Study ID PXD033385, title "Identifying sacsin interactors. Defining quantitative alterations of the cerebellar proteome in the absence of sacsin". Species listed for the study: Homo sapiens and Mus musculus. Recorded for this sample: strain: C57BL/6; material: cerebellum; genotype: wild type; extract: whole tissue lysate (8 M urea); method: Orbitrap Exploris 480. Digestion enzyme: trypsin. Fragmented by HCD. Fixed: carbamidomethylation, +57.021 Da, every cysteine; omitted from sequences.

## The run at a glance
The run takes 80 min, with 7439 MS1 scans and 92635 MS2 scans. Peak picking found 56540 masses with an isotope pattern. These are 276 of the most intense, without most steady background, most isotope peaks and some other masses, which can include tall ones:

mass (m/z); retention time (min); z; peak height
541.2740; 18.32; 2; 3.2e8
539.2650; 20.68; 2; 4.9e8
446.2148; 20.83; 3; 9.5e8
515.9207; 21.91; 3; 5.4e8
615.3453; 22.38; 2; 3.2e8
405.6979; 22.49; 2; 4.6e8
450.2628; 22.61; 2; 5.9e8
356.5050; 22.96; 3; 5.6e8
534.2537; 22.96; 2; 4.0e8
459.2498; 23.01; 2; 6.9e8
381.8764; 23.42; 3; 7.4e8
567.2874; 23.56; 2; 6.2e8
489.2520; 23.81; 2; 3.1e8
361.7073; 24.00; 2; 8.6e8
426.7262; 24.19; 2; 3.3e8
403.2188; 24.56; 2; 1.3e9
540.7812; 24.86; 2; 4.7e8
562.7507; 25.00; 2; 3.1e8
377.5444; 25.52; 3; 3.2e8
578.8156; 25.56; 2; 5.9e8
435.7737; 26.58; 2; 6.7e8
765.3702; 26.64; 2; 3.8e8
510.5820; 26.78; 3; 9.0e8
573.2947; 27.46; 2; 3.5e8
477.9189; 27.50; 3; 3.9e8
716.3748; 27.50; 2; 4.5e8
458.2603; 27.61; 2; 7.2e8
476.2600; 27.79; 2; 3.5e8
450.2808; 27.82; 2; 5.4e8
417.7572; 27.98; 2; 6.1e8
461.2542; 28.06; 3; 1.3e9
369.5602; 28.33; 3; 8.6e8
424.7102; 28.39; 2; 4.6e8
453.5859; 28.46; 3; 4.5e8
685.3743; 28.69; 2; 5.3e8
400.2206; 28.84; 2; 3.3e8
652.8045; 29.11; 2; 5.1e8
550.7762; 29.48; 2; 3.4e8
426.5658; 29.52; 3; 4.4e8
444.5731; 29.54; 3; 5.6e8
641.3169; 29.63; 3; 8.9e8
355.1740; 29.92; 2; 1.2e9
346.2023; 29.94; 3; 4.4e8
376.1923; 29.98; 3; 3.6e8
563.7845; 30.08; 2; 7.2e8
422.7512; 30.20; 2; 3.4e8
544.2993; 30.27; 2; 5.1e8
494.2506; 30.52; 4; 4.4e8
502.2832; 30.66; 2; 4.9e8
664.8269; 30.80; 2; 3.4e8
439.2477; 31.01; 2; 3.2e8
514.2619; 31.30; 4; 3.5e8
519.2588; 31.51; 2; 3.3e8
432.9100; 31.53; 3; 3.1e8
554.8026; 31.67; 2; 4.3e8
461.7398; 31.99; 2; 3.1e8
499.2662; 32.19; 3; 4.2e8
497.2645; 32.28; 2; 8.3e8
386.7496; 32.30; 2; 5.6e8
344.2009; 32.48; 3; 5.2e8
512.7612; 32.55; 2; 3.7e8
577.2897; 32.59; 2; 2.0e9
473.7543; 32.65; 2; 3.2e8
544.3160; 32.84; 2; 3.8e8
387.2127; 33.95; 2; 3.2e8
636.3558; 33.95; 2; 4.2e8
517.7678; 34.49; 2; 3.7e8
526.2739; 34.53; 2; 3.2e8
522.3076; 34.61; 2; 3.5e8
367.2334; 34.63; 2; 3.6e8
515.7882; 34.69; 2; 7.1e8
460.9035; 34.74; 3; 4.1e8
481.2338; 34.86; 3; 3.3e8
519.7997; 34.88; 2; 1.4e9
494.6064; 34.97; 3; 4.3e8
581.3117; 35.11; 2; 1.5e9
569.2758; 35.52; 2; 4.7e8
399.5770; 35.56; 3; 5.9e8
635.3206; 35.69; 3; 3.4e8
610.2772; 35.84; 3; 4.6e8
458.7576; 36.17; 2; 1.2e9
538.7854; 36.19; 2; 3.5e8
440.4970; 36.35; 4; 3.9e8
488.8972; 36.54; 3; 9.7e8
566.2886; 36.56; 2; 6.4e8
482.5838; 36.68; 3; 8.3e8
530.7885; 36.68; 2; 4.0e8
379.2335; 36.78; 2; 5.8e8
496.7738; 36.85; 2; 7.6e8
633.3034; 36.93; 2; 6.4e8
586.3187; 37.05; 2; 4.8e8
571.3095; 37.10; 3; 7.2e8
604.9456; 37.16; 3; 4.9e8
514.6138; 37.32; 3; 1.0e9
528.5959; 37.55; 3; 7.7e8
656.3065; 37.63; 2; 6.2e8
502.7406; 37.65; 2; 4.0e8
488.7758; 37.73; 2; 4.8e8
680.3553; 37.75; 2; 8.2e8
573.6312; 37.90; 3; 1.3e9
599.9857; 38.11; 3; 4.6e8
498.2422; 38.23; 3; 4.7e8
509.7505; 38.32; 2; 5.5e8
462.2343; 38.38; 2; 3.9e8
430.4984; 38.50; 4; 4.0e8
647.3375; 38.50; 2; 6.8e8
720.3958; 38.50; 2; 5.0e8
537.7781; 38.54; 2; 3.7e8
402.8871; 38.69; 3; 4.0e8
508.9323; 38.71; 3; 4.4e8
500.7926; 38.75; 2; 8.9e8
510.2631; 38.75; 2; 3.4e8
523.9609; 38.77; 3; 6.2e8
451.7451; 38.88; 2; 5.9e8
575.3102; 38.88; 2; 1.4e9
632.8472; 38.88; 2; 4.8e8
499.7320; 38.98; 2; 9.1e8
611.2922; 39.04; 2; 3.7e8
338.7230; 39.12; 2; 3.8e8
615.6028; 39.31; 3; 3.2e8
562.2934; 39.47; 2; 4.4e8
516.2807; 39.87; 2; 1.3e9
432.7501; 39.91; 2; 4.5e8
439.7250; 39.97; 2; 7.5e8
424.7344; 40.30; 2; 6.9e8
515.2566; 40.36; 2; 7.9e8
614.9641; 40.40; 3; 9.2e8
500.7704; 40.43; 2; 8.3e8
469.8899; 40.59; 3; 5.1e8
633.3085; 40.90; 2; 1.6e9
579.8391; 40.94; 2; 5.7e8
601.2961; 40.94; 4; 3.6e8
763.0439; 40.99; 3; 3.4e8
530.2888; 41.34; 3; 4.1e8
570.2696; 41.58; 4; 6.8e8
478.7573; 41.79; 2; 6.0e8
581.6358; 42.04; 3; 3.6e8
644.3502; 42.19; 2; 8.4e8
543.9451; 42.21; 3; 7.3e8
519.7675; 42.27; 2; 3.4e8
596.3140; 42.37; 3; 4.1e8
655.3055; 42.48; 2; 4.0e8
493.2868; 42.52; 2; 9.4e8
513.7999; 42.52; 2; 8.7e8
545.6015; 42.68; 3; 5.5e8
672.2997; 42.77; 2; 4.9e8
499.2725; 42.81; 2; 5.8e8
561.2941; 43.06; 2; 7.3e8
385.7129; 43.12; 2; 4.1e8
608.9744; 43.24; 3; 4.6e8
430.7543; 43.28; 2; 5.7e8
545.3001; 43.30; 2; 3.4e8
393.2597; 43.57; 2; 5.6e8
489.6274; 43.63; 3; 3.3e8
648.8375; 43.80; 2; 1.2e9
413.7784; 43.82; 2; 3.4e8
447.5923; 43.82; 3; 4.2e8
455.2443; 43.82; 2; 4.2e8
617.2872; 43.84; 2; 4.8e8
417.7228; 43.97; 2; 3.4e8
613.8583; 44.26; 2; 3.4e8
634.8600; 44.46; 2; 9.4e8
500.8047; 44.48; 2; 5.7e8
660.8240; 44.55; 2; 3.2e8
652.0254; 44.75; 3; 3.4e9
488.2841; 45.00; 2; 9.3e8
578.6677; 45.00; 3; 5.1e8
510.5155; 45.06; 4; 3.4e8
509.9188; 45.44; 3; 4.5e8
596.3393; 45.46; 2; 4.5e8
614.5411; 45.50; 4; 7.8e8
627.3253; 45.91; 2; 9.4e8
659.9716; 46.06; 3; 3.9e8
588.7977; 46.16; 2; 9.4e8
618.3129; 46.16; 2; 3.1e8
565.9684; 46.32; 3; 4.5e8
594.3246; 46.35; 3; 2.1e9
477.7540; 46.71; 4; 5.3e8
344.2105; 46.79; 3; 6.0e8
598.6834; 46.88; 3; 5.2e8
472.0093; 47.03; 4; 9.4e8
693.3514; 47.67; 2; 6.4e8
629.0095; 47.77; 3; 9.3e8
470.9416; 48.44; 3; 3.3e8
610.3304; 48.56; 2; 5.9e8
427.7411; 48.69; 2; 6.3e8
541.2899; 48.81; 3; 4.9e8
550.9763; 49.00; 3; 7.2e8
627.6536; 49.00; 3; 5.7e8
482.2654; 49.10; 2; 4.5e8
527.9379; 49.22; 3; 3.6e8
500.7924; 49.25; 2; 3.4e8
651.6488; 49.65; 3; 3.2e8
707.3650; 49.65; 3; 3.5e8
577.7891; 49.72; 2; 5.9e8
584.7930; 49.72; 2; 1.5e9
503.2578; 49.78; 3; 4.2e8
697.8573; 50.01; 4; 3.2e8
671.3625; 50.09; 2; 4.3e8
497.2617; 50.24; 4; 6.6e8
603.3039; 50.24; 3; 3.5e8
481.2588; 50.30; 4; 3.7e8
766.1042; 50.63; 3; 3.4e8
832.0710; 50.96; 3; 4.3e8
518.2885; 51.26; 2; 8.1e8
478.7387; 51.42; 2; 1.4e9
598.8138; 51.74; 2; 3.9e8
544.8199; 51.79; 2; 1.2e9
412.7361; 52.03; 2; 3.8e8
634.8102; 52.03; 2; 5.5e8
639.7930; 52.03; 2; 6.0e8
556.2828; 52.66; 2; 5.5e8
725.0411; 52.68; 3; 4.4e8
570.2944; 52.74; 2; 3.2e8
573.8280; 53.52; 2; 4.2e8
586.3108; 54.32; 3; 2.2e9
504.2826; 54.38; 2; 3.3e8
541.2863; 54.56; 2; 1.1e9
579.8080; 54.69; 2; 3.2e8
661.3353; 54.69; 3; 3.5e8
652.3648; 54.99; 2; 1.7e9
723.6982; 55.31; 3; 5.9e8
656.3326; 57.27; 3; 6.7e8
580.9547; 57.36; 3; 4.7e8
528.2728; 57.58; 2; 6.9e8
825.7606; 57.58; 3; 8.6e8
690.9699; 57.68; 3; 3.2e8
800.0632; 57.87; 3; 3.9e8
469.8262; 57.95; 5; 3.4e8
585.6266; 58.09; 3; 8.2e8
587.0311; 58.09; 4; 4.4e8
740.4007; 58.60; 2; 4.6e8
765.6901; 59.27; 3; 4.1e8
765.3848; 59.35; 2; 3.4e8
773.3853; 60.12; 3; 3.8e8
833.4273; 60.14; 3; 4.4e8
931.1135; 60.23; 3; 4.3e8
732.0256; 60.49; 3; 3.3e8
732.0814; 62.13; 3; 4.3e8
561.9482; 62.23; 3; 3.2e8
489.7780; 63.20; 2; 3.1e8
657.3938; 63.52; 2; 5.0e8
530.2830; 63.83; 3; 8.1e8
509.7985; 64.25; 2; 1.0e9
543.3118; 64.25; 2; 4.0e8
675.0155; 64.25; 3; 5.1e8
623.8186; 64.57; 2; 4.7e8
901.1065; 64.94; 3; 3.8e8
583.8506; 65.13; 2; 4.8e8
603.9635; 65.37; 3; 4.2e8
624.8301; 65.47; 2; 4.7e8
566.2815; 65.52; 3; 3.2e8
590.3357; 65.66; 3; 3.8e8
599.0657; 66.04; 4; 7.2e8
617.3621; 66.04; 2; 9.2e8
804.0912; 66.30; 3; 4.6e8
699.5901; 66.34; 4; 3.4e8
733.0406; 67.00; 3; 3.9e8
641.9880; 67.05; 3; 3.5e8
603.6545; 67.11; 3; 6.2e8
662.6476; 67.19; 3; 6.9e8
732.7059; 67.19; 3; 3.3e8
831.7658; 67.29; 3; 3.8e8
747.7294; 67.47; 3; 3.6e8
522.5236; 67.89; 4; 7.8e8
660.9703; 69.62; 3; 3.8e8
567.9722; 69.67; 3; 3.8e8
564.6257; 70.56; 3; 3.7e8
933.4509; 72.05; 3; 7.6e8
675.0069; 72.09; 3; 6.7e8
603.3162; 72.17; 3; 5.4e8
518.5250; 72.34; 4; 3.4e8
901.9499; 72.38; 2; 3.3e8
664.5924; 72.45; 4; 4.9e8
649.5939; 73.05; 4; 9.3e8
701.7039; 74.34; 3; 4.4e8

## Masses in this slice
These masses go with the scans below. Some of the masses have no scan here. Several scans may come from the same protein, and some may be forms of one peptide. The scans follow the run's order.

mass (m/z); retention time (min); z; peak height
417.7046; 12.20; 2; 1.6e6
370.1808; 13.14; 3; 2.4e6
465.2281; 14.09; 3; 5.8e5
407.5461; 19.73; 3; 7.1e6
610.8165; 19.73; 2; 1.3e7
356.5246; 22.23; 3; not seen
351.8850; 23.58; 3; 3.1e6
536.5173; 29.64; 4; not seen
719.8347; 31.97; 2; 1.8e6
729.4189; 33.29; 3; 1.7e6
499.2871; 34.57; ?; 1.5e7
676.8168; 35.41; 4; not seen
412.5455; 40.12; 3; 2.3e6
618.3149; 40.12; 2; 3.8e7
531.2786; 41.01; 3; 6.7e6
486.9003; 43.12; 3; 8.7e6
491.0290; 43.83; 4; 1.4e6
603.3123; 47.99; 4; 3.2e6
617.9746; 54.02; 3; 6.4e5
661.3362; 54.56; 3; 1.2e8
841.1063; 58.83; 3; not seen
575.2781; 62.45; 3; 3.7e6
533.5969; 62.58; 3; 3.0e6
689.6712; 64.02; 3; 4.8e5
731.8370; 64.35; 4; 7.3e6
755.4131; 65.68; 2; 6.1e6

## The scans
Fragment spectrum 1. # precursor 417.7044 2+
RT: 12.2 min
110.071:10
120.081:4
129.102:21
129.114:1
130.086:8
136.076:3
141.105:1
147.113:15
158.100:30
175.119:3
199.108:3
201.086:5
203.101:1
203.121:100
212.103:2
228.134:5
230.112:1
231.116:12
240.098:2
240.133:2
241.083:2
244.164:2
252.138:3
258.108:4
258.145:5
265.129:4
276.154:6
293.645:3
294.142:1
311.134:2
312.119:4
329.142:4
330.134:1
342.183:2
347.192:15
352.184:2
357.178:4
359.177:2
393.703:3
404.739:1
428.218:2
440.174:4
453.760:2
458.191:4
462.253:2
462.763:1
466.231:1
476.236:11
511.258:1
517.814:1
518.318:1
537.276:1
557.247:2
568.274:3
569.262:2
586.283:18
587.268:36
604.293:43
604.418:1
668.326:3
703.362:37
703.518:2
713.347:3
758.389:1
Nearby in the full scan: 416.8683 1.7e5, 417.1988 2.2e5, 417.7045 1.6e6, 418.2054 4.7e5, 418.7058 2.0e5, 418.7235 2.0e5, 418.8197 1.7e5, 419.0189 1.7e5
Candidates, best first: {"MVQEAEK": "very high"}
From: Heat shock cognate 71 kDa protein (Hspa8, P63017) (or a close relative)
What each peak is: {"a2": 203.121, "y5": 604.293, "y6": 703.362, "y5-NH3": 587.268, "y1-H2O": 129.102, "y5-H2O": 586.283, "y1": 147.113, "y3": 347.192, "b2": 231.116, "y4": 476.236, "y1-NH3": 130.086, "y2": 276.154, "int(EA)": 201.086, "y2-H2O": 258.145, "int(VQ)": 228.134, "int(QE)": 258.108, "int(QEAE)": 458.191, "int(VQE)": 357.178, "y5-H2O(2+)": 293.645, "int(QE-H2O)": 240.098, "y6(2+)": 352.184, "b3": 359.177, "int(QE-CO)": 230.112}

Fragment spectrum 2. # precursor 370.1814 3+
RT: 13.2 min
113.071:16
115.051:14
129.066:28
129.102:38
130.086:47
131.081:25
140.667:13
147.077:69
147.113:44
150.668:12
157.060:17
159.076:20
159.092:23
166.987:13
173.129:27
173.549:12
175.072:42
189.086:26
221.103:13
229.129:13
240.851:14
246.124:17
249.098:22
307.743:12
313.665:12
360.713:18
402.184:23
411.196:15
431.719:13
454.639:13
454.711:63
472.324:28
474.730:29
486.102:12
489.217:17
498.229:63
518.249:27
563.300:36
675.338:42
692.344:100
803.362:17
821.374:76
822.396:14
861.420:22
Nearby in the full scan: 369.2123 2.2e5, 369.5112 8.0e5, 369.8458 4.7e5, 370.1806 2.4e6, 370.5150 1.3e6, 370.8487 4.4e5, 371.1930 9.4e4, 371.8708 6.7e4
Candidates, best first: {"ISSEEERMK": "very high"}
From: MICOS complex subunit Mic19 (Chchd3, Q9CRB9)
What each peak is: {"y5": 692.344, "y6": 821.374, "int(SS-CO)": 147.077, "y8(2+)": 498.229, "y7(2+)": 454.711, "y1-NH3": 130.086, "y1": 147.113, "int(SS)": 175.072, "y1-H2O": 129.102, "y4": 563.300, "a2": 173.129, "y6-H2O(2+)": 402.184, "y8-H2O(2+)": 489.217, "y6-H2O": 803.362, "int(SS-H2O)": 157.060, "y6(2+)": 411.196}

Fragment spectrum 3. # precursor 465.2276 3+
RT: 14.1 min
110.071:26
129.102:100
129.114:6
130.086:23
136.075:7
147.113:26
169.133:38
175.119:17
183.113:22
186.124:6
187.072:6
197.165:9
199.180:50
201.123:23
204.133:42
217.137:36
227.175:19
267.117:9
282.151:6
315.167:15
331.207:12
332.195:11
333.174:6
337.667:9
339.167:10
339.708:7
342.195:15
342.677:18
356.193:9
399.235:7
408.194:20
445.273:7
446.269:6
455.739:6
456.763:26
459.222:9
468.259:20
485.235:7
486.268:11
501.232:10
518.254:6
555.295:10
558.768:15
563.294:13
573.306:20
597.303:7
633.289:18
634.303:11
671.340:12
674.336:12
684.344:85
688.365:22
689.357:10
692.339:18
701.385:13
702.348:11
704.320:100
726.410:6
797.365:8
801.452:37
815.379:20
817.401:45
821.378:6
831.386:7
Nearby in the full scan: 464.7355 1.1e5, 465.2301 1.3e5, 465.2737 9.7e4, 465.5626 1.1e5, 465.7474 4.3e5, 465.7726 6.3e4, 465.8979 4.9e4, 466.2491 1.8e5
Relative to scan 2, this peptide measures about 285.14 Da heavier. Recurring here: scan 2's y1, y4, y5 and y6.
Candidates, best first: {"ERISSEEERMK": "very high"}
From: MICOS complex subunit Mic19 (Chchd3, Q9CRB9)
What each peak is: {"y1-H2O": 129.102, "y1": 147.113, "y1-NH3": 130.086, "b5": 573.306, "b4-H2O": 468.259, "y5": 692.339, "b9(2+)": 558.768, "y4": 563.294, "y5-H2O": 674.336, "b4": 486.268, "b6": 702.348, "b5-H2O": 555.295, "parent-H2O(3+)": 459.222, "y5-H2O(2+)": 337.667, "b7": 831.386, "b3": 399.235, "imm. R": 129.114, "y6": 821.378, "y4(2+)": 282.151}

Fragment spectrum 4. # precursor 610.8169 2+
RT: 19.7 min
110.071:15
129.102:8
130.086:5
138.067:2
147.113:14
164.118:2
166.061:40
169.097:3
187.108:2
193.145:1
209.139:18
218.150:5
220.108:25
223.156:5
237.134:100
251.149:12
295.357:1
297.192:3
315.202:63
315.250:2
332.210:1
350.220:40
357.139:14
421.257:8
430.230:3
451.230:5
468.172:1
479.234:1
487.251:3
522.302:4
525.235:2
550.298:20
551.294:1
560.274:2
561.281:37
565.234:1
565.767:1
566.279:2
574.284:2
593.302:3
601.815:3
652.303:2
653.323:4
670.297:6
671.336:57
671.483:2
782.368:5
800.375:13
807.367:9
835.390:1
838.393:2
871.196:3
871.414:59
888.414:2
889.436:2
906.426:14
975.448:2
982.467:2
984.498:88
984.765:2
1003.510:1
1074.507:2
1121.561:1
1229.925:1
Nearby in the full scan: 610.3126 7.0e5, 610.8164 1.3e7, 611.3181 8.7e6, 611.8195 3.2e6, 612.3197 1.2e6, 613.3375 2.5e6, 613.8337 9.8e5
Candidates, best first: {"VHLAEPSGDPAK": "very high"}
From: 14 kDa phosphohistidine phosphatase (Phpt1, Q9DAK9)
What each peak is: {"b2": 237.134, "y10": 984.498, "y3": 315.202, "y9": 871.414, "y7": 671.336, "b3": 350.220, "y11(2+)": 561.281, "b5": 550.298, "a2": 209.139, "imm. H": 110.071, "y1": 147.113, "int(PSGD)": 357.139, "b9": 906.426, "y8": 800.375, "int(HL)": 251.149, "b4": 421.257, "y1-H2O": 129.102, "y1-NH3": 130.086, "int(HL-CO)": 223.156, "y2": 218.150, "y8-H2O": 782.368, "int(HLAE)": 451.230, "a5": 522.302, "y7-H2O": 653.323, "int(PA)": 169.097, "parent-H2O(2+)": 601.815, "y3-H2O": 297.192, "y4": 430.230, "y5": 487.251, "y6": 574.284, "b9-H2O": 888.414, "b3-H2O": 332.210, "y11": 1121.561}

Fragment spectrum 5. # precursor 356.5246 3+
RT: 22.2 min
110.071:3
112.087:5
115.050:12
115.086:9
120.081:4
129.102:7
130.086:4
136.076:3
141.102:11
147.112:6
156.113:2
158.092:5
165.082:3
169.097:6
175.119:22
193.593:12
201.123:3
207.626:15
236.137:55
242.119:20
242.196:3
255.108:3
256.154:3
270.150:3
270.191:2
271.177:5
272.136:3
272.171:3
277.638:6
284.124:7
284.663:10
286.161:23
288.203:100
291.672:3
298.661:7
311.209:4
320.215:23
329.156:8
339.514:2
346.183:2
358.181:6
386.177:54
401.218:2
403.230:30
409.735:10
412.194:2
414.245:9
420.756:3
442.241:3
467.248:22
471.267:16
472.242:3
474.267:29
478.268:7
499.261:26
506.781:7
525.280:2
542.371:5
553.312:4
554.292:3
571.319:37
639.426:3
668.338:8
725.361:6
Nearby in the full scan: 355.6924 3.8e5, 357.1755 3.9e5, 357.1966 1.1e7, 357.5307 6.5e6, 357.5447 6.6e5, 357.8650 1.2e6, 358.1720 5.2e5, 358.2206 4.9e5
Candidates, best first: {"RSASPEPAPR": "high"}
From: Rho guanine nucleotide exchange factor 15 (ARHGEF15, O94989, Homo sapiens)
What each peak is: {"b5": 499.261, "y1": 175.119, "a5": 471.267, "b7": 725.361, "imm. R-NH3": 112.087, "b3(2+)": 158.092, "y2": 272.171}

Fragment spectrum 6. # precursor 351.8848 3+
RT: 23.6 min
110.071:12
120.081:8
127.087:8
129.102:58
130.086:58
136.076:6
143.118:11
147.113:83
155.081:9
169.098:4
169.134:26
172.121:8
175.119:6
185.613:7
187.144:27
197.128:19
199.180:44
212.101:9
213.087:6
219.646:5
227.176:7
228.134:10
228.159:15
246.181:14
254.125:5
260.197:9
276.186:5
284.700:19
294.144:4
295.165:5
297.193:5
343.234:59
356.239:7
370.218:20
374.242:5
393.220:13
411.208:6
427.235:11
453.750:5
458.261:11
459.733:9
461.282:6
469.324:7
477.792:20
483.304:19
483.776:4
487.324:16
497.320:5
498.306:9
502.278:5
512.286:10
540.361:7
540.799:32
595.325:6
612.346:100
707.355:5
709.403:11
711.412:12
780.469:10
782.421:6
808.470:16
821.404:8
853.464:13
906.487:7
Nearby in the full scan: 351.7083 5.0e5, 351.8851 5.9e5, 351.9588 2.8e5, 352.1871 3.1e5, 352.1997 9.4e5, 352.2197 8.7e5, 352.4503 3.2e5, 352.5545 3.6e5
Candidates, best first: {"VNRLIDPVK": "very high"}
From: DmX-like protein 2 (Dmxl2, Q8BPN8)
What each peak is: {"y1": 147.113, "y3": 343.234, "y1-H2O": 129.102, "y1-NH3": 130.086, "y8(2+)": 477.792, "b3": 370.218, "b4": 483.304, "b7": 808.470, "y2": 246.181, "b6": 711.412, "y4": 458.261, "a7": 780.469, "int(RLID)": 498.306, "y3(2+)": 172.121, "b3(2+)": 185.613, "int(NRLI)": 497.320}

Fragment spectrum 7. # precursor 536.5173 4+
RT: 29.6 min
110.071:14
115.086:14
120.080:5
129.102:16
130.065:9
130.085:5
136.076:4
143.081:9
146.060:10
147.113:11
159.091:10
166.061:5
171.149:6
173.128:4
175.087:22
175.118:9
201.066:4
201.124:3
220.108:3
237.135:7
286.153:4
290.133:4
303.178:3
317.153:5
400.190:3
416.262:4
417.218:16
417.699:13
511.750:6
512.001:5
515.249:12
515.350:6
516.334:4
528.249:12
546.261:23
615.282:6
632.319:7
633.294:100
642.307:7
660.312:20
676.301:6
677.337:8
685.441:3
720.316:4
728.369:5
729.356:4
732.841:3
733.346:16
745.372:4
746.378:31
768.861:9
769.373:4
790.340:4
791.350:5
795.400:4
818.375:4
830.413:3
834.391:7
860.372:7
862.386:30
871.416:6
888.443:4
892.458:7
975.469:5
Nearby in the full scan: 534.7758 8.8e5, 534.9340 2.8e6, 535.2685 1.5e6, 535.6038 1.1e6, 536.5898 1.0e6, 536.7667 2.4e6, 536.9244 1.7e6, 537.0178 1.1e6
Candidates, best first: {"VHMWEQTVKKDENEIEK": "high"}
From: Structural maintenance of chromosomes protein 1A (Smc1a, Q9CU62)
What each peak is: {"y1-H2O": 129.102, "imm. H": 110.071, "y1": 147.113, "imm. W": 159.091, "y5": 632.319, "b2": 237.135, "y16(4+)": 511.750, "y16(4+)+i": 512.001, "y1-NH3": 130.085, "y13(2+)": 795.400, "y14(2+)": 888.443}

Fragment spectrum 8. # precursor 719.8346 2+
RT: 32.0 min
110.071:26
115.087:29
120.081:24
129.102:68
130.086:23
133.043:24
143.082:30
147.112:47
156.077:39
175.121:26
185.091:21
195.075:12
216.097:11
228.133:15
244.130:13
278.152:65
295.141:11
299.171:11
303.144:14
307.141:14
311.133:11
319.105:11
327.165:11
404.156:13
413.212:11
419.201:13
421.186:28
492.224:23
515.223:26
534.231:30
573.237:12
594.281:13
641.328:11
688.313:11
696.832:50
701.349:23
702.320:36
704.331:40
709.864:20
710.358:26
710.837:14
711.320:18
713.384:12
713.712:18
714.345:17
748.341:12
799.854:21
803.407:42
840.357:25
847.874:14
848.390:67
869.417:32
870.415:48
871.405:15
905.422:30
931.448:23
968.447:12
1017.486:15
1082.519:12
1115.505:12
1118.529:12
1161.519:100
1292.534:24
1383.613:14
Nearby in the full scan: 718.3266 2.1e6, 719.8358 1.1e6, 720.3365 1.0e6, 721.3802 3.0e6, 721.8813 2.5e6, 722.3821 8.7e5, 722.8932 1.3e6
Candidates, best first: {"RFDDAVVQS[Formyl]DMK": "high"}
From: Heat shock cognate 71 kDa protein (Hspa8, P63017)
What each peak is: {"b10": 1161.519, "y1-H2O": 129.102, "y2": 278.152, "y1": 147.112, "b7": 803.407, "b6": 704.331, "y8": 905.422, "b4": 534.231, "b9-NH3(2+)": 515.223, "b11": 1292.534, "imm. F": 120.081, "y1-NH3": 130.086, "b8": 931.448, "parent-NH3(2+)": 711.320, "parent-H2O(2+)": 710.837, "b3": 419.201}

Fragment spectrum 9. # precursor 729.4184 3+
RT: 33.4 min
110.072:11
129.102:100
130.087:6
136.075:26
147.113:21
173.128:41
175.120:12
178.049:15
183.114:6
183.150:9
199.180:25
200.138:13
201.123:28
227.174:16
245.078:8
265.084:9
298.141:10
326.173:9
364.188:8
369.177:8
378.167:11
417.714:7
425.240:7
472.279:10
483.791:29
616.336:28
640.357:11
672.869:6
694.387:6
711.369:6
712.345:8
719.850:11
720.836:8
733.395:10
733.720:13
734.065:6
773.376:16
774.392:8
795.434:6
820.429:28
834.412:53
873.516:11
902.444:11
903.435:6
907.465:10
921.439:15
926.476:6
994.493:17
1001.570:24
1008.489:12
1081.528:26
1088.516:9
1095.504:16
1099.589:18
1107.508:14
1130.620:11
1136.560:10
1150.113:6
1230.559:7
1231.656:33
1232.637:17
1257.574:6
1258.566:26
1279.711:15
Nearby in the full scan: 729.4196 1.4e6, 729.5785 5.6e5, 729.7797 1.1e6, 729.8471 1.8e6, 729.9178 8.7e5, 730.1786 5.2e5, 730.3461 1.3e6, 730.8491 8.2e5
Candidates, best first: none found

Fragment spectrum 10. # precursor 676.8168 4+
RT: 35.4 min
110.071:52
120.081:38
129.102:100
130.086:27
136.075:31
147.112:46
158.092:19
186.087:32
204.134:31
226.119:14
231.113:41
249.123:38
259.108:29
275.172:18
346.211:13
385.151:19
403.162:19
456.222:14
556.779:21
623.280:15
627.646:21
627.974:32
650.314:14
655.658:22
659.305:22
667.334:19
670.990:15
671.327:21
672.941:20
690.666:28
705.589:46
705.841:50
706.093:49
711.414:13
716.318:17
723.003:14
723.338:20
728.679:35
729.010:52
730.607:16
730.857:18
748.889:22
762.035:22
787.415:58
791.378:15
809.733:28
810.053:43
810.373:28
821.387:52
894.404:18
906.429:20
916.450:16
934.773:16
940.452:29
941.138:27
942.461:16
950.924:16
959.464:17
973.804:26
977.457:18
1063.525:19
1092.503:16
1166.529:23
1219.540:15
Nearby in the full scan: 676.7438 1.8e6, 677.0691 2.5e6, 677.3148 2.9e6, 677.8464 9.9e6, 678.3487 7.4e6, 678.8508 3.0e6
Candidates, best first: {"EFGSVNGENKPIWMHAEEREESK at M+1": "high"}
From: Kinesin light chain 2 (Klc2, O88448)
What each peak is: {"y1-H2O": 129.102, "y18(3+)+i": 729.010, "imm. H": 110.071, "y13(2+)": 821.387, "y1": 147.112, "a2": 249.123, "imm. F": 120.081, "y18(3+)": 728.679, "b2-H2O": 259.108, "y21(3+)": 809.733, "y17(3+)": 690.666, "y1-NH3": 130.086, "y7": 906.429, "b4-H2O": 403.162, "y8": 977.457, "y11(2+)": 716.318, "y18(2+)": 1092.503, "y15(2+)": 942.461, "y10(2+)": 623.280}

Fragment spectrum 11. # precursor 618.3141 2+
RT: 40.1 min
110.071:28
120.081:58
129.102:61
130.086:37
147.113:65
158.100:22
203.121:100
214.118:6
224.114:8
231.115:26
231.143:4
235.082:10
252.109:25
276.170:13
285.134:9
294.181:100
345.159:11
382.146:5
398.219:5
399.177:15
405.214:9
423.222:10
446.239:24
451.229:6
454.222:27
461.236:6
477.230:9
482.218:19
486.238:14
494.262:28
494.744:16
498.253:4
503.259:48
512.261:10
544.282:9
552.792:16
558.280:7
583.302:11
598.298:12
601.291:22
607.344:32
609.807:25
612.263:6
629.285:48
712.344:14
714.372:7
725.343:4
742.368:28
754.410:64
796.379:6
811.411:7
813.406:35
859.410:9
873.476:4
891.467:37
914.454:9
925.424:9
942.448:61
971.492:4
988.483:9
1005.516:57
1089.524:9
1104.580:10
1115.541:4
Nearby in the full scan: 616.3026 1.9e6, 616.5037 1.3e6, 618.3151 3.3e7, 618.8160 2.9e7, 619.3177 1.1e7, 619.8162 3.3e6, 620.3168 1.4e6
Candidates, best first: {"MVNHFIAEFK": "very high"}
From: Heat shock cognate 71 kDa protein (Hspa8, P63017)
What each peak is: {"a2": 203.121, "y2": 294.181, "y1": 147.113, "y6": 754.410, "y1-H2O": 129.102, "b8": 942.448, "imm. F": 120.081, "y8": 1005.516, "y8(2+)": 503.259, "b5": 629.285, "y1-NH3": 130.086, "y7": 891.467, "b7": 813.406, "y5": 607.344, "imm. H": 110.071, "y4": 494.262, "b6": 742.368, "a4": 454.222, "b2": 231.115, "int(NH)": 252.109, "parent-NH3(2+)": 609.807, "y7(2+)": 446.239, "a5": 601.291, "b4": 482.218, "y9(2+)": 552.792, "y8-NH3(2+)": 494.744, "int(NHF)": 399.177, "y2-H2O": 276.170, "b3": 345.159, "y3": 423.222, "y9": 1104.580, "int(NHFI)": 512.261, "b9": 1089.524, "y9-NH3(2+)": 544.282, "y3-H2O": 405.214, "int(HF)": 285.134, "b8-NH3": 925.424, "y4-NH3": 477.230, "a8": 914.454, "y8-NH3": 988.483, "int(NH-CO)": 224.114, "a6": 714.372, "b5-NH3": 612.263, "int(FIAE)": 461.236, "int(VN)": 214.118, "b7-NH3": 796.379, "int(HFI)": 398.219, "b6-NH3": 725.343}

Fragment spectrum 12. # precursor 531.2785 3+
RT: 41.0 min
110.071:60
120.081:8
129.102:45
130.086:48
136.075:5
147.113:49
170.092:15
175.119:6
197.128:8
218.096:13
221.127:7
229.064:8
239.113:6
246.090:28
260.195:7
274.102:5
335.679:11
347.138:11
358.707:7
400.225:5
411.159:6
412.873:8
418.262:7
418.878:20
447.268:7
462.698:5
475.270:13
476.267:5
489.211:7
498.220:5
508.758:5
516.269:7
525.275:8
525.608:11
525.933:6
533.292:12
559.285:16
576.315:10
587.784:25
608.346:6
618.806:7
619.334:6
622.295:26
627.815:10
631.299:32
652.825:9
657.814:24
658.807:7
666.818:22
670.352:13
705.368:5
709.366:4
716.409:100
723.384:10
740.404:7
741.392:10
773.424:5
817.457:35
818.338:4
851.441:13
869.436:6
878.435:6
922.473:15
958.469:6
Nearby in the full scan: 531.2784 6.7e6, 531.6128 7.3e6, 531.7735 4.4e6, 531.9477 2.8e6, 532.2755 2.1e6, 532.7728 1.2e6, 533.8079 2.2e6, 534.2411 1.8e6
Candidates, best first: {"[Gln->pyro-Glu]-QLIHTFQAHDSAIK": "very high"}
From: DmX-like protein 2 (Dmxl2, Q8BPN8)
What each peak is: {"imm. H": 110.071, "y1": 147.113, "y1-NH3": 130.086, "y1-H2O": 129.102, "b11(2+)": 631.299, "b11-H2O(2+)": 622.295, "b10(2+)": 587.784, "b12-H2O(2+)": 657.814, "b12(2+)": 666.818, "y11(3+)": 418.878, "y10(2+)": 559.285, "b8": 922.473, "b7": 851.441, "b4": 475.270, "y6": 670.352, "y5": 533.292, "y6(2+)": 335.679, "parent-NH3(3+)": 525.608, "y7": 741.392, "y11(2+)": 627.815, "b5": 576.315, "b6": 723.384, "imm. F": 120.081, "a2": 197.128, "parent-H2O(3+)": 525.275, "a4": 447.268, "y4": 418.262, "y11-H2O(2+)": 618.806, "y2": 260.195, "y5-NH3": 516.269, "int(AHDS)": 411.159, "y8": 869.436, "int(HT)": 239.113, "y9(2+)": 508.758, "b6-H2O": 705.368, "int(DSA)": 274.102}

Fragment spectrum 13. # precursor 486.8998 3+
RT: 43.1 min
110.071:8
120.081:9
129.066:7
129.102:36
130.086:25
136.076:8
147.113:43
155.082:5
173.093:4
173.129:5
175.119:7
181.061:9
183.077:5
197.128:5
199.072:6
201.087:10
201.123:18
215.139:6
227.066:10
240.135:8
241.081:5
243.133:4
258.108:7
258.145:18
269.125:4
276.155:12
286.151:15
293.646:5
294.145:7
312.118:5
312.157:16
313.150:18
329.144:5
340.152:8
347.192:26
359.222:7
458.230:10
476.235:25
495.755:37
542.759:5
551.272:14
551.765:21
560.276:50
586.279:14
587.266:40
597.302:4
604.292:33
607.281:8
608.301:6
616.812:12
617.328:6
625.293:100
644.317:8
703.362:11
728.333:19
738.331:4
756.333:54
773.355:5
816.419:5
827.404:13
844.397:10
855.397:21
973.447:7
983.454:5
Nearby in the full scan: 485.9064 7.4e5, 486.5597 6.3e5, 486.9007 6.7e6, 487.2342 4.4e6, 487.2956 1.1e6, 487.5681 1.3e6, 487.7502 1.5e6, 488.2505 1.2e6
Candidates, best first: {"E[Dehydrated]DIERMVQEAEK": "low", "ED[Dehydrated]IERMVQEAEK": "low", "EDIE[Dehydrated]RMVQEAEK": "very low"}
From: Heat shock cognate 71 kDa protein (Hspa8, P63017)
What each peak is (best match): {"b5": 625.293, "b6": 756.333, "y9(2+)": 560.276, "y1": 147.113, "y5-NH3": 587.266, "y8(2+)": 495.755, "y1-H2O": 129.102, "y5": 604.292, "y3": 347.192, "y1-NH3": 130.086, "y4": 476.235, "b7": 855.397, "y9-NH3(2+)": 551.765, "y2-H2O": 258.145, "b5(2+)": 313.150, "a3": 312.157, "int(ER)": 286.151, "y5-H2O": 586.279, "y9-H2O(2+)": 551.272, "a7": 827.404, "y2": 276.155, "y10(2+)": 616.812, "y6": 703.362, "b2": 227.066, "int(EA)": 201.087, "b3": 340.152, "b5-H2O": 607.281, "int(QE)": 258.108, "int(IE-CO)": 215.139, "a2": 199.072, "y10-NH3(2+)": 608.301, "b8": 983.454, "y5-H2O(2+)": 293.646, "int(QEA)": 329.144, "int(EA-H2O)": 183.077, "int(EA-CO)": 173.093, "a5": 597.302, "int(IE)": 243.133}

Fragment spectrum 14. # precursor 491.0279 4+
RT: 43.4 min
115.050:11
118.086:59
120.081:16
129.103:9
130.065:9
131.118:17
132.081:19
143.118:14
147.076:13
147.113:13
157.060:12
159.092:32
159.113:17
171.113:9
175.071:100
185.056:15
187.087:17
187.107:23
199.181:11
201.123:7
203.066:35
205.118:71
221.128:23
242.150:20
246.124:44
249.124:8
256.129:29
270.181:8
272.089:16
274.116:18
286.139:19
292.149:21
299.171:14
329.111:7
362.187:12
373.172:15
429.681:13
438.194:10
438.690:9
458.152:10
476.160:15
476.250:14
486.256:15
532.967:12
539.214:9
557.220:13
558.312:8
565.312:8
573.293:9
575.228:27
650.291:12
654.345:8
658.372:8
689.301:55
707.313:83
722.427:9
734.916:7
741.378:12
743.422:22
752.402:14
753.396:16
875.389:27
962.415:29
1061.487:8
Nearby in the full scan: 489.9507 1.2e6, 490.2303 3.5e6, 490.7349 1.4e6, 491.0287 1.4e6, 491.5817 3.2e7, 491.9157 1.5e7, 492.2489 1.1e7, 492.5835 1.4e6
Candidates, best first: {"TFVQGLTVGREVANRVSK": "high"}
From: Glypican-6 (Gpc6, Q9R087)
What each peak is: {"a2": 221.128, "y14(2+)": 743.422, "imm. F": 120.081, "b4": 476.250, "y1": 147.113, "y1-H2O": 129.103, "y10(2+)": 558.312, "y12(2+)": 658.372, "b2": 249.124, "y14-NH3(2+)": 734.916}

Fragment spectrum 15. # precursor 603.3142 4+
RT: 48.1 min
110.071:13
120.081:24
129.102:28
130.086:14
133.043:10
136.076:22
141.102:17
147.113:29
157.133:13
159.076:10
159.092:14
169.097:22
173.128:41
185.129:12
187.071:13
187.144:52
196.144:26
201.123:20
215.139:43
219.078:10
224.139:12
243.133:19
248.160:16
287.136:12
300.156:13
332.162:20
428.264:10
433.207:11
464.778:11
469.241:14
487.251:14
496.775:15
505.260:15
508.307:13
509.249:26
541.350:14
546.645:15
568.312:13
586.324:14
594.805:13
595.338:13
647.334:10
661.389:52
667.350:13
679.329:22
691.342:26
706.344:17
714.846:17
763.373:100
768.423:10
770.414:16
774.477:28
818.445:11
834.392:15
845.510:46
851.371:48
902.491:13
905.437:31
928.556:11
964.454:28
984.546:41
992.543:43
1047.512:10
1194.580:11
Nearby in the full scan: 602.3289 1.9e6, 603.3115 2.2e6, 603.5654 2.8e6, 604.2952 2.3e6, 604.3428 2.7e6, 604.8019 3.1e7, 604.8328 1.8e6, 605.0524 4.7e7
Candidates, best first: {"TVTNAVVTVPAYFNDSQRQATK": "very high"}
From: Heat shock cognate 71 kDa protein (Hspa8, P63017)
What each peak is: {"y13(2+)": 763.373, "a2": 173.128, "y1": 147.113, "y1-H2O": 129.102, "y13(3+)": 509.249, "imm. F": 120.081, "imm. Y": 136.076, "y11(2+)": 679.329, "b2": 201.123, "int(PAY)": 332.162, "y12(2+)": 714.846, "y2": 248.160, "y1-NH3": 130.086, "b5": 487.251, "b6": 586.324, "b5-H2O": 469.241, "b6-H2O": 568.312, "int(TNA)": 287.136, "y7": 818.445, "y10": 1194.580, "y9": 1047.512, "b8-H2O": 768.423}
Another precursor seems to contribute: TLM[Oxidation]ALGSVAVTK [z=2] - b2 215.139, y7 661.389, y8 774.477, y9 845.510, y10 992.543

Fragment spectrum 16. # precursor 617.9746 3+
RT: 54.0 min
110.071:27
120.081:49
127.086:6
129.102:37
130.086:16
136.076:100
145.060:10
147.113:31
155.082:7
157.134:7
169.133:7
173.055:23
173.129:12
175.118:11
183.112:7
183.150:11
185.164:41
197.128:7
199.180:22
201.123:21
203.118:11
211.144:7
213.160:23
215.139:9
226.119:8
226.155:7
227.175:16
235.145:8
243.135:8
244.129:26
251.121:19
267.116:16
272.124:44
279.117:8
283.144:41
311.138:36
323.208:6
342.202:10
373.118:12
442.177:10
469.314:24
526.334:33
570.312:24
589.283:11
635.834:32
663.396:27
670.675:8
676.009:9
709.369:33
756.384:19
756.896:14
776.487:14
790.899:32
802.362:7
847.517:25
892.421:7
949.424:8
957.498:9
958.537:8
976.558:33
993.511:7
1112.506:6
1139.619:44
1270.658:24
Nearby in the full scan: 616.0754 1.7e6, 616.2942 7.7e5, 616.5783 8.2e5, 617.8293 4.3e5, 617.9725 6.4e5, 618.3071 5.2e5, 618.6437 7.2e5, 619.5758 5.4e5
Candidates, best first: {"DGVYFMYEALHGPPKK": "very high"}
From: Adenylosuccinate synthetase isozyme 1 (Adss1, P28650)
What each peak is: {"imm. Y": 136.076, "imm. F": 120.081, "y10": 1139.619, "b3": 272.124, "int(YF-CO)": 283.144, "y1-H2O": 129.102, "int(YF)": 311.138, "y9": 976.558, "y5": 526.334, "y12(2+)": 709.369, "y13(2+)": 790.899, "y11(2+)": 635.834, "y1": 147.113, "y6": 663.396, "imm. H": 110.071, "a3": 244.129, "y8": 847.517, "y11": 1270.658, "y10(2+)": 570.312, "y4": 469.314, "b2": 173.055, "int(FM-CO)": 251.121, "y1-NH3": 130.086, "int(YFM)": 442.177, "a2": 145.060, "int(FM)": 279.117, "y9-H2O": 958.537, "int(GP)": 155.082, "int(PK)": 226.155, "int(PPK)": 323.208, "int(GP-CO)": 127.086}

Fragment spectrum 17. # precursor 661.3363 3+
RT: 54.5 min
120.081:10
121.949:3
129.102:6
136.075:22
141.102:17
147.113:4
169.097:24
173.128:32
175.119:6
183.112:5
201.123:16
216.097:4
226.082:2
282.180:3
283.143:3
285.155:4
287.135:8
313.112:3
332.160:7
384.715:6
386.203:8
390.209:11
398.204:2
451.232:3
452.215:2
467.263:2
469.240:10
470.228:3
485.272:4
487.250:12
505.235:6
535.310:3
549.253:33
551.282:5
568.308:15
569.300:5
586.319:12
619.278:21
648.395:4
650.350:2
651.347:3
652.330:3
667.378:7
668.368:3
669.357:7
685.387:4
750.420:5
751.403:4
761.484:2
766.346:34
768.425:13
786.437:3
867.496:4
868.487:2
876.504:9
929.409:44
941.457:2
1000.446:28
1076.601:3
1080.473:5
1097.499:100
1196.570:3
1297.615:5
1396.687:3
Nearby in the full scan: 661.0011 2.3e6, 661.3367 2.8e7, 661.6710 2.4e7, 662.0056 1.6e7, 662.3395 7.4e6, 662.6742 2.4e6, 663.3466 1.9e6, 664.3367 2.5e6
Against scan 15, this peptide measures about 428.24 Da lighter. The peaks in common include scan 15's b2, b5 and b6. Moved by the same mass, divided by the ion's charge: that scan's y7 to 390.209 (y3 here), y9 to 619.278 (y5 here), y10 to 766.346 (y6 here), y13(2+) to 549.253 (y9(2+) here).
Candidates, best first: {"TVTNAVVTVPAYFNDSQR": "very high"}
From: Heat shock cognate 71 kDa protein (Hspa8, P63017)
What each peak is: {"y9": 1097.499, "y7": 929.409, "y6": 766.346, "y9(2+)": 549.253, "a2": 173.128, "y8": 1000.446, "int(PA)": 169.097, "imm. Y": 136.075, "y5": 619.278, "int(PA-CO)": 141.102, "b2": 201.123, "b6-H2O": 568.308, "b8-H2O": 768.425, "b6": 586.319, "b5": 487.250, "y3": 390.209, "imm. F": 120.081, "b5-H2O": 469.240, "int(VTNA)": 386.203, "int(TNA)": 287.135, "int(PAY)": 332.160, "b7-H2O": 667.378, "y4": 505.235, "y1": 175.119, "y9-NH3": 1080.473, "y11": 1297.615, "b2-H2O": 183.112, "b7": 685.387, "b9-H2O": 867.496, "int(TN)": 216.097, "int(NAV)": 285.155, "b8": 786.437, "b5-NH3": 470.228, "y12": 1396.687, "y10": 1196.570, "b4-H2O": 398.204}

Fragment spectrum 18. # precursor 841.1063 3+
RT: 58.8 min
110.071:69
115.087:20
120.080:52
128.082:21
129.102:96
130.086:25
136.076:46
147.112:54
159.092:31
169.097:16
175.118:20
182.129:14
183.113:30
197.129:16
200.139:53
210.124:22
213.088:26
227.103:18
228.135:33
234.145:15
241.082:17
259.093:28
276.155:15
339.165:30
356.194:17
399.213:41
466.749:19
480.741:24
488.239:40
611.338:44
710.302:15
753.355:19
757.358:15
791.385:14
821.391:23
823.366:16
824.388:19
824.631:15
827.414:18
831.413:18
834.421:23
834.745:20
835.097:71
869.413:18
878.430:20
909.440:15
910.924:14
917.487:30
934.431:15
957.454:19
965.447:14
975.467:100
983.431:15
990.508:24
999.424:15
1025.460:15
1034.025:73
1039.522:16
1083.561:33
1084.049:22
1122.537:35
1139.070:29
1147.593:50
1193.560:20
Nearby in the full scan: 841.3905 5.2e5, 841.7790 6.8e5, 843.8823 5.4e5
Candidates, best first: {"QVQVSFSSRIPVAFPSGDANSLSK": "high"}
From: DmX-like protein 2 (Dmxl2, Q8BPN8)
What each peak is: {"y10": 975.467, "y1-H2O": 129.102, "y20(2+)": 1034.025, "parent-H2O(3+)": 835.097, "y1": 147.112, "a2": 200.139, "imm. F": 120.080, "y22(2+)": 1147.593, "y10(2+)": 488.239, "y11": 1122.537, "y21(2+)": 1083.561, "b2": 228.135, "b3-NH3": 339.165, "y22-NH3(2+)": 1139.070, "y1-NH3": 130.086, "y19(2+)": 990.508, "b2-H2O": 210.124, "y9": 878.430, "y12": 1193.560, "y10-H2O": 957.454, "b3": 356.194, "int(PV)": 197.129, "y2": 234.145, "y8": 791.385}

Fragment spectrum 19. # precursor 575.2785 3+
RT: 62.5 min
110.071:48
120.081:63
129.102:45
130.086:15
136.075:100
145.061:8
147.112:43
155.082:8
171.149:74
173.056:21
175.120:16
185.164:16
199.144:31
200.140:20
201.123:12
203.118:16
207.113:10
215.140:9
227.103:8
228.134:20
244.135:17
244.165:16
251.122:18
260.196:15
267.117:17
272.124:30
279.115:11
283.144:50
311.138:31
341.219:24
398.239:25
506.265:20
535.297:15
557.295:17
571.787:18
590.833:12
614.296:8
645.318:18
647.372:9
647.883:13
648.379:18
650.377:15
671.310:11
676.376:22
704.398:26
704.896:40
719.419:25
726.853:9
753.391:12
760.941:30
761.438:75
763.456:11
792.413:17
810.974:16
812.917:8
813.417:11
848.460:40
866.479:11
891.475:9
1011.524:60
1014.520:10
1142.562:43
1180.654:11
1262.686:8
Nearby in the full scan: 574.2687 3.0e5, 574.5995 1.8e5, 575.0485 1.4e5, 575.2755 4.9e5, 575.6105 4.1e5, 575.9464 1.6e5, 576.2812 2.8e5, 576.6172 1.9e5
Compared with scan 16, the neutral mass is about 128.09 Da lighter. The peaks in common include scan 16's b2, b3 and y1. Moved by the same mass: that scan's y4 to 341.219 (y3 here), y5 to 398.239 (y4 here), y6 to 535.297 (y5 here), y8 to 719.419 (y7 here), y9 to 848.460 (y8 here).
Candidates, best first: {"DGVYFMYEALHGPPK": "very high"}
From: Adenylosuccinate synthetase isozyme 1 (Adss1, P28650)
What each peak is: {"imm. Y": 136.075, "imm. F": 120.081, "y9": 1011.524, "int(YF-CO)": 283.144, "imm. H": 110.071, "y1-H2O": 129.102, "y1": 147.112, "y10": 1142.562, "y8": 848.460, "int(YF)": 311.138, "b3": 272.124, "y4": 398.239, "y7": 719.419, "y3": 341.219, "b2": 173.056, "y9(2+)": 506.265, "y6": 648.379, "int(FM-CO)": 251.122, "y11(2+)": 645.318, "y10(2+)": 571.787, "y2": 244.165, "y1-NH3": 130.086, "y5": 535.297, "int(FM)": 279.115, "y12(2+)": 726.853, "int(GP)": 155.082, "a2": 145.061}

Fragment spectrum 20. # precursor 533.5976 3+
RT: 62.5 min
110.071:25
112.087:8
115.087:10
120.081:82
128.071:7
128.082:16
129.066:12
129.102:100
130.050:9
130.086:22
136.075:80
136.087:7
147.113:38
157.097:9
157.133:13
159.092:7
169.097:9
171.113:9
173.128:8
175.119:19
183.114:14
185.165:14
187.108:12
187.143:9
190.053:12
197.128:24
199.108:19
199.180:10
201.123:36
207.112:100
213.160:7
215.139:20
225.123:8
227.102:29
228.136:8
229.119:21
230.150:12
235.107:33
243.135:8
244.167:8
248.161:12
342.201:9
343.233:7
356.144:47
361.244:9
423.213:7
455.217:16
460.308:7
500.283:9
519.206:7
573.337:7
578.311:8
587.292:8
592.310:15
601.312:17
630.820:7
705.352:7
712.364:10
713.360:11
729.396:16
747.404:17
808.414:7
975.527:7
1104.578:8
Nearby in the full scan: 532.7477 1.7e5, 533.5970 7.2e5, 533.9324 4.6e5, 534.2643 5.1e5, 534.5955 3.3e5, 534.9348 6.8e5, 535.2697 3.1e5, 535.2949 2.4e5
Candidates, best first: {"SFYPEEVS[Dehydrated]SMVLTK": "low", "SFYPEEVSS[Dehydrated]MVLTK": "low"}
From: Heat shock cognate 71 kDa protein (Hspa8, P63017)
What each peak is (best match): {"a2": 207.112, "y1-H2O": 129.102, "imm. F": 120.081, "imm. Y": 136.075, "int(PEE)": 356.144, "y1": 147.113, "int(EV-CO)": 201.123, "b2": 235.107, "int(PE)": 227.102, "int(LT-H2O)": 197.128, "y1-NH3": 130.086, "int(EV)": 229.119, "int(LT)": 215.139, "int(PE-CO)": 199.108, "y7": 747.404, "y11(2+)": 601.312, "int(PEEV)": 455.217, "y7-H2O": 729.396, "y11-H2O(2+)": 592.310, "int(VL-CO)": 185.165, "y2": 248.161, "y2-H2O": 230.150, "int(VS[Dehydrated])": 169.097, "y3": 361.244, "int(LT-CO)": 187.143, "y10": 1104.578, "y3-H2O": 343.233, "y4": 460.308, "int(VL)": 213.160, "y5-H2O": 573.337, "int(YPEE)": 519.206, "y9": 975.527}

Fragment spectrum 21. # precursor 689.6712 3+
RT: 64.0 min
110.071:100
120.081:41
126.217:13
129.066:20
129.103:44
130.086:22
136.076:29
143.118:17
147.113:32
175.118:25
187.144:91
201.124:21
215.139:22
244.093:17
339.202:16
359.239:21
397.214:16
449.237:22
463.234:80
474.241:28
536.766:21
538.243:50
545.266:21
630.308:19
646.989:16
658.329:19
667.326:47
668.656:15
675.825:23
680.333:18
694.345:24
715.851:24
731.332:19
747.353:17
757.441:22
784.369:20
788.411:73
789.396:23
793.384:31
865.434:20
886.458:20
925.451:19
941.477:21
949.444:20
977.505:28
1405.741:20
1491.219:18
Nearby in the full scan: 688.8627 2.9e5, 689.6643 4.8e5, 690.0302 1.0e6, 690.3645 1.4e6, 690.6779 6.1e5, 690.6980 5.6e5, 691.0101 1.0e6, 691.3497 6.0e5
Candidates, best first: {"QDRFAGLHFFNPVPM[Oxidation]M[Oxidation]K": "very high"}
From: Hydroxyacyl-coenzyme A dehydrogenase, mitochondrial (Hadh, Q61425)
What each peak is: {"imm. H": 110.071, "b8(2+)": 463.234, "b7": 788.411, "y4": 538.243, "b11(2+)": 667.326, "y1-H2O": 129.103, "imm. F": 120.081, "y1": 147.113, "y4-CH4SO": 474.241, "b12(2+)": 715.851, "y1-NH3": 130.086, "b9(2+)": 536.766, "int(AG)": 129.066, "b11-H2O(2+)": 658.329, "b8": 925.451, "b2": 244.093}

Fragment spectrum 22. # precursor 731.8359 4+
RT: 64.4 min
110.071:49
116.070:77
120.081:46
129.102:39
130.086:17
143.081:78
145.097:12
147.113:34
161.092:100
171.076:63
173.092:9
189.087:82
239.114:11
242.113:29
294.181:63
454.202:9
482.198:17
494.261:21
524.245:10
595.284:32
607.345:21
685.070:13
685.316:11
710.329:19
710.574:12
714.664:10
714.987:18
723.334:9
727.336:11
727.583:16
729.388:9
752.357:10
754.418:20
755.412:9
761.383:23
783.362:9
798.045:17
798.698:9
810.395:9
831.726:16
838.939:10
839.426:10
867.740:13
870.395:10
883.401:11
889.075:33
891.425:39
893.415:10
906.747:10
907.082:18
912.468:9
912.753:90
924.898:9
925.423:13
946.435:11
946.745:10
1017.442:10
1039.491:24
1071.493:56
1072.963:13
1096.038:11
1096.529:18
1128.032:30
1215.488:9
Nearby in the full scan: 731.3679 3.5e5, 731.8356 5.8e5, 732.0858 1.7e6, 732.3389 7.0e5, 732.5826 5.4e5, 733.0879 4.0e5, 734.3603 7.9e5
Relative to scan 11, the neutral mass is about 1688.70 Da heavier. The peaks in common include that scan's y1, y2, y4, y5 and y6.
Candidates, best first: {"STAGDTHLGGEDFDNRM[Oxidation]VNHFIAEFK": "very high"}
From: Heat shock cognate 71 kDa protein (Hspa8, P63017)
What each peak is: {"a2": 161.092, "y24(3+)": 912.753, "b2": 189.087, "b2-H2O": 171.076, "y2": 294.181, "y18(2+)": 1071.493, "imm. H": 110.071, "imm. F": 120.081, "y1-H2O": 129.102, "y1": 147.113, "y23(3+)": 889.075, "y14(3+)": 595.284, "y19(2+)": 1128.032, "b3-H2O": 242.113, "y18-CH4SO(2+)": 1039.491, "y12(2+)": 761.383, "y5": 607.345, "y4": 494.261, "y6": 754.418, "y20(3+)": 798.045, "y1-NH3": 130.086, "parent-NH3(4+)": 727.583, "y21(3+)": 831.726, "int(TA-CO)": 145.097, "y19-CH4SO(2+)": 1096.038, "int(TH)": 239.114, "y25(3+)": 946.435, "parent-H2O(4+)": 727.336, "y19(3+)": 752.357, "y18(3+)": 714.664, "b19(2+)": 1017.442, "y12-CH4SO(2+)": 729.388, "y13-NH3(2+)": 810.395, "b8": 783.362, "int(TA)": 173.092}

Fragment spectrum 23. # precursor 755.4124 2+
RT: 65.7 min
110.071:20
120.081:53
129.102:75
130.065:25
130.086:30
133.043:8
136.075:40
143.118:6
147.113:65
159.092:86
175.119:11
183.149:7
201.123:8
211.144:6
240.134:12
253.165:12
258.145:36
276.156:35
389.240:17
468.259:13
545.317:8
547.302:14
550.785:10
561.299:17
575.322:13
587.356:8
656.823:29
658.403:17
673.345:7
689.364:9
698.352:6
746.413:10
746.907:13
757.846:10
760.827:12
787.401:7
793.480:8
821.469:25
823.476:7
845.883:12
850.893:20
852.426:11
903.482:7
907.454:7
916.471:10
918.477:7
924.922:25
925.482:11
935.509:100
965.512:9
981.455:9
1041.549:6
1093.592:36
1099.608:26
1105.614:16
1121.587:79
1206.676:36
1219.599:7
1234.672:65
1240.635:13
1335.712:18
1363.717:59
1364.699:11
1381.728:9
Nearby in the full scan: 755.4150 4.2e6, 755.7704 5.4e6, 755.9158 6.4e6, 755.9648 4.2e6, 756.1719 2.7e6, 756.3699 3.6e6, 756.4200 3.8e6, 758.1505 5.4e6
Candidates, best first: {"LRFQLYNWLEK": "very high"}
From: DmX-like protein 2 (Dmxl2, Q8BPN8)
What each peak is: {"b7": 935.509, "imm. W": 159.092, "b8": 1121.587, "y1-H2O": 129.102, "b9": 1234.672, "y1": 147.113, "b10": 1363.717, "imm. F": 120.081, "imm. Y": 136.075, "a8": 1093.592, "y2-H2O": 258.145, "a9": 1206.676, "y2": 276.156, "y1-NH3": 130.086, "b6": 821.469, "y3": 389.240, "b5": 658.403, "b8(2+)": 561.299, "y4": 575.322, "y9": 1240.635, "b7(2+)": 468.259, "parent-NH3(2+)": 746.907, "b2-NH3": 253.165, "y6": 852.426, "parent-H2O(2+)": 746.413, "y5": 689.364, "y7": 965.512, "b4": 545.317, "b7-NH3": 918.477}

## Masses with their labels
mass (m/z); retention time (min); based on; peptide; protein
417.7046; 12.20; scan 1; MVQEAEK; Hspa8 (or a close relative)
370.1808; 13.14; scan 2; ISSEEERMK; Chchd3
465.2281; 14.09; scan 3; ERISSEEERMK; Chchd3
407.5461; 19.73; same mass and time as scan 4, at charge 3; VHLAEPSGDPAK; Phpt1
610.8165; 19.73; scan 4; VHLAEPSGDPAK; Phpt1
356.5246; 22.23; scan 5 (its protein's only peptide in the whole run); RSASPEPAPR; ARHGEF15 (rests on one peptide)
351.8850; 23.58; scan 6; VNRLIDPVK; Dmxl2
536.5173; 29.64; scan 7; VHMWEQTVKKDENEIEK; Smc1a
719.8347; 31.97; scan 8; RFDDAVVQS[Formyl]DMK; Hspa8
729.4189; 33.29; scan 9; unlabelled; -
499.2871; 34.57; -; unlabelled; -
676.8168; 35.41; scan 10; EFGSVNGENKPIWMHAEEREESK at M+1; Klc2
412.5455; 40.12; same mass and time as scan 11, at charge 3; MVNHFIAEFK; Hspa8
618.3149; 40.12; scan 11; MVNHFIAEFK; Hspa8
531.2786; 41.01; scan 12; [Gln->pyro-Glu]-QLIHTFQAHDSAIK; Dmxl2
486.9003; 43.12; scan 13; E[Dehydrated]DIERMVQEAEK (site uncertain); Hspa8
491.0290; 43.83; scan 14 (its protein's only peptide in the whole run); TFVQGLTVGREVANRVSK; Gpc6 (rests on one peptide)
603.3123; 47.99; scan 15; TVTNAVVTVPAYFNDSQRQATK; Hspa8
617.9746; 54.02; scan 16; DGVYFMYEALHGPPKK; Adss1
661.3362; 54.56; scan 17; TVTNAVVTVPAYFNDSQR; Hspa8
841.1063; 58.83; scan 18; QVQVSFSSRIPVAFPSGDANSLSK; Dmxl2
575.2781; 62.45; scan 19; DGVYFMYEALHGPPK; Adss1
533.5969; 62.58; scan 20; SFYPEEVS[Dehydrated]SMVLTK (site uncertain); Hspa8
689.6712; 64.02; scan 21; QDRFAGLHFFNPVPM[Oxidation]M[Oxidation]K; Hadh
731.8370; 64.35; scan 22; STAGDTHLGGEDFDNRM[Oxidation]VNHFIAEFK; Hspa8
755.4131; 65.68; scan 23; LRFQLYNWLEK; Dmxl2

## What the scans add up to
- Scans 1, 8, 11, 13, 15, 17, 20 and 22: 8 peptides of Heat shock cognate 71 kDa protein (Hspa8, P63017). These scans cover residues 77-88, 113-126, 138-159, 221-246 and 513-524 of its 646 residues. 1 of the peptides could also come from a close relative.
- Scans 2 and 3: 2 peptides of MICOS complex subunit Mic19 (Chchd3, Q9CRB9). These scans cover residues 109-119 of its 227 residues.
- Scans 6, 12, 18 and 23: 4 peptides of DmX-like protein 2 (Dmxl2, Q8BPN8). These scans cover residues 537-560, 688-696, 2064-2074 and 2929-2942 of its 3032 residues.
- Scans 16 and 19: 2 peptides of Adenylosuccinate synthetase isozyme 1 (Adss1, P28650). These scans cover residues 234-249 of its 457 residues.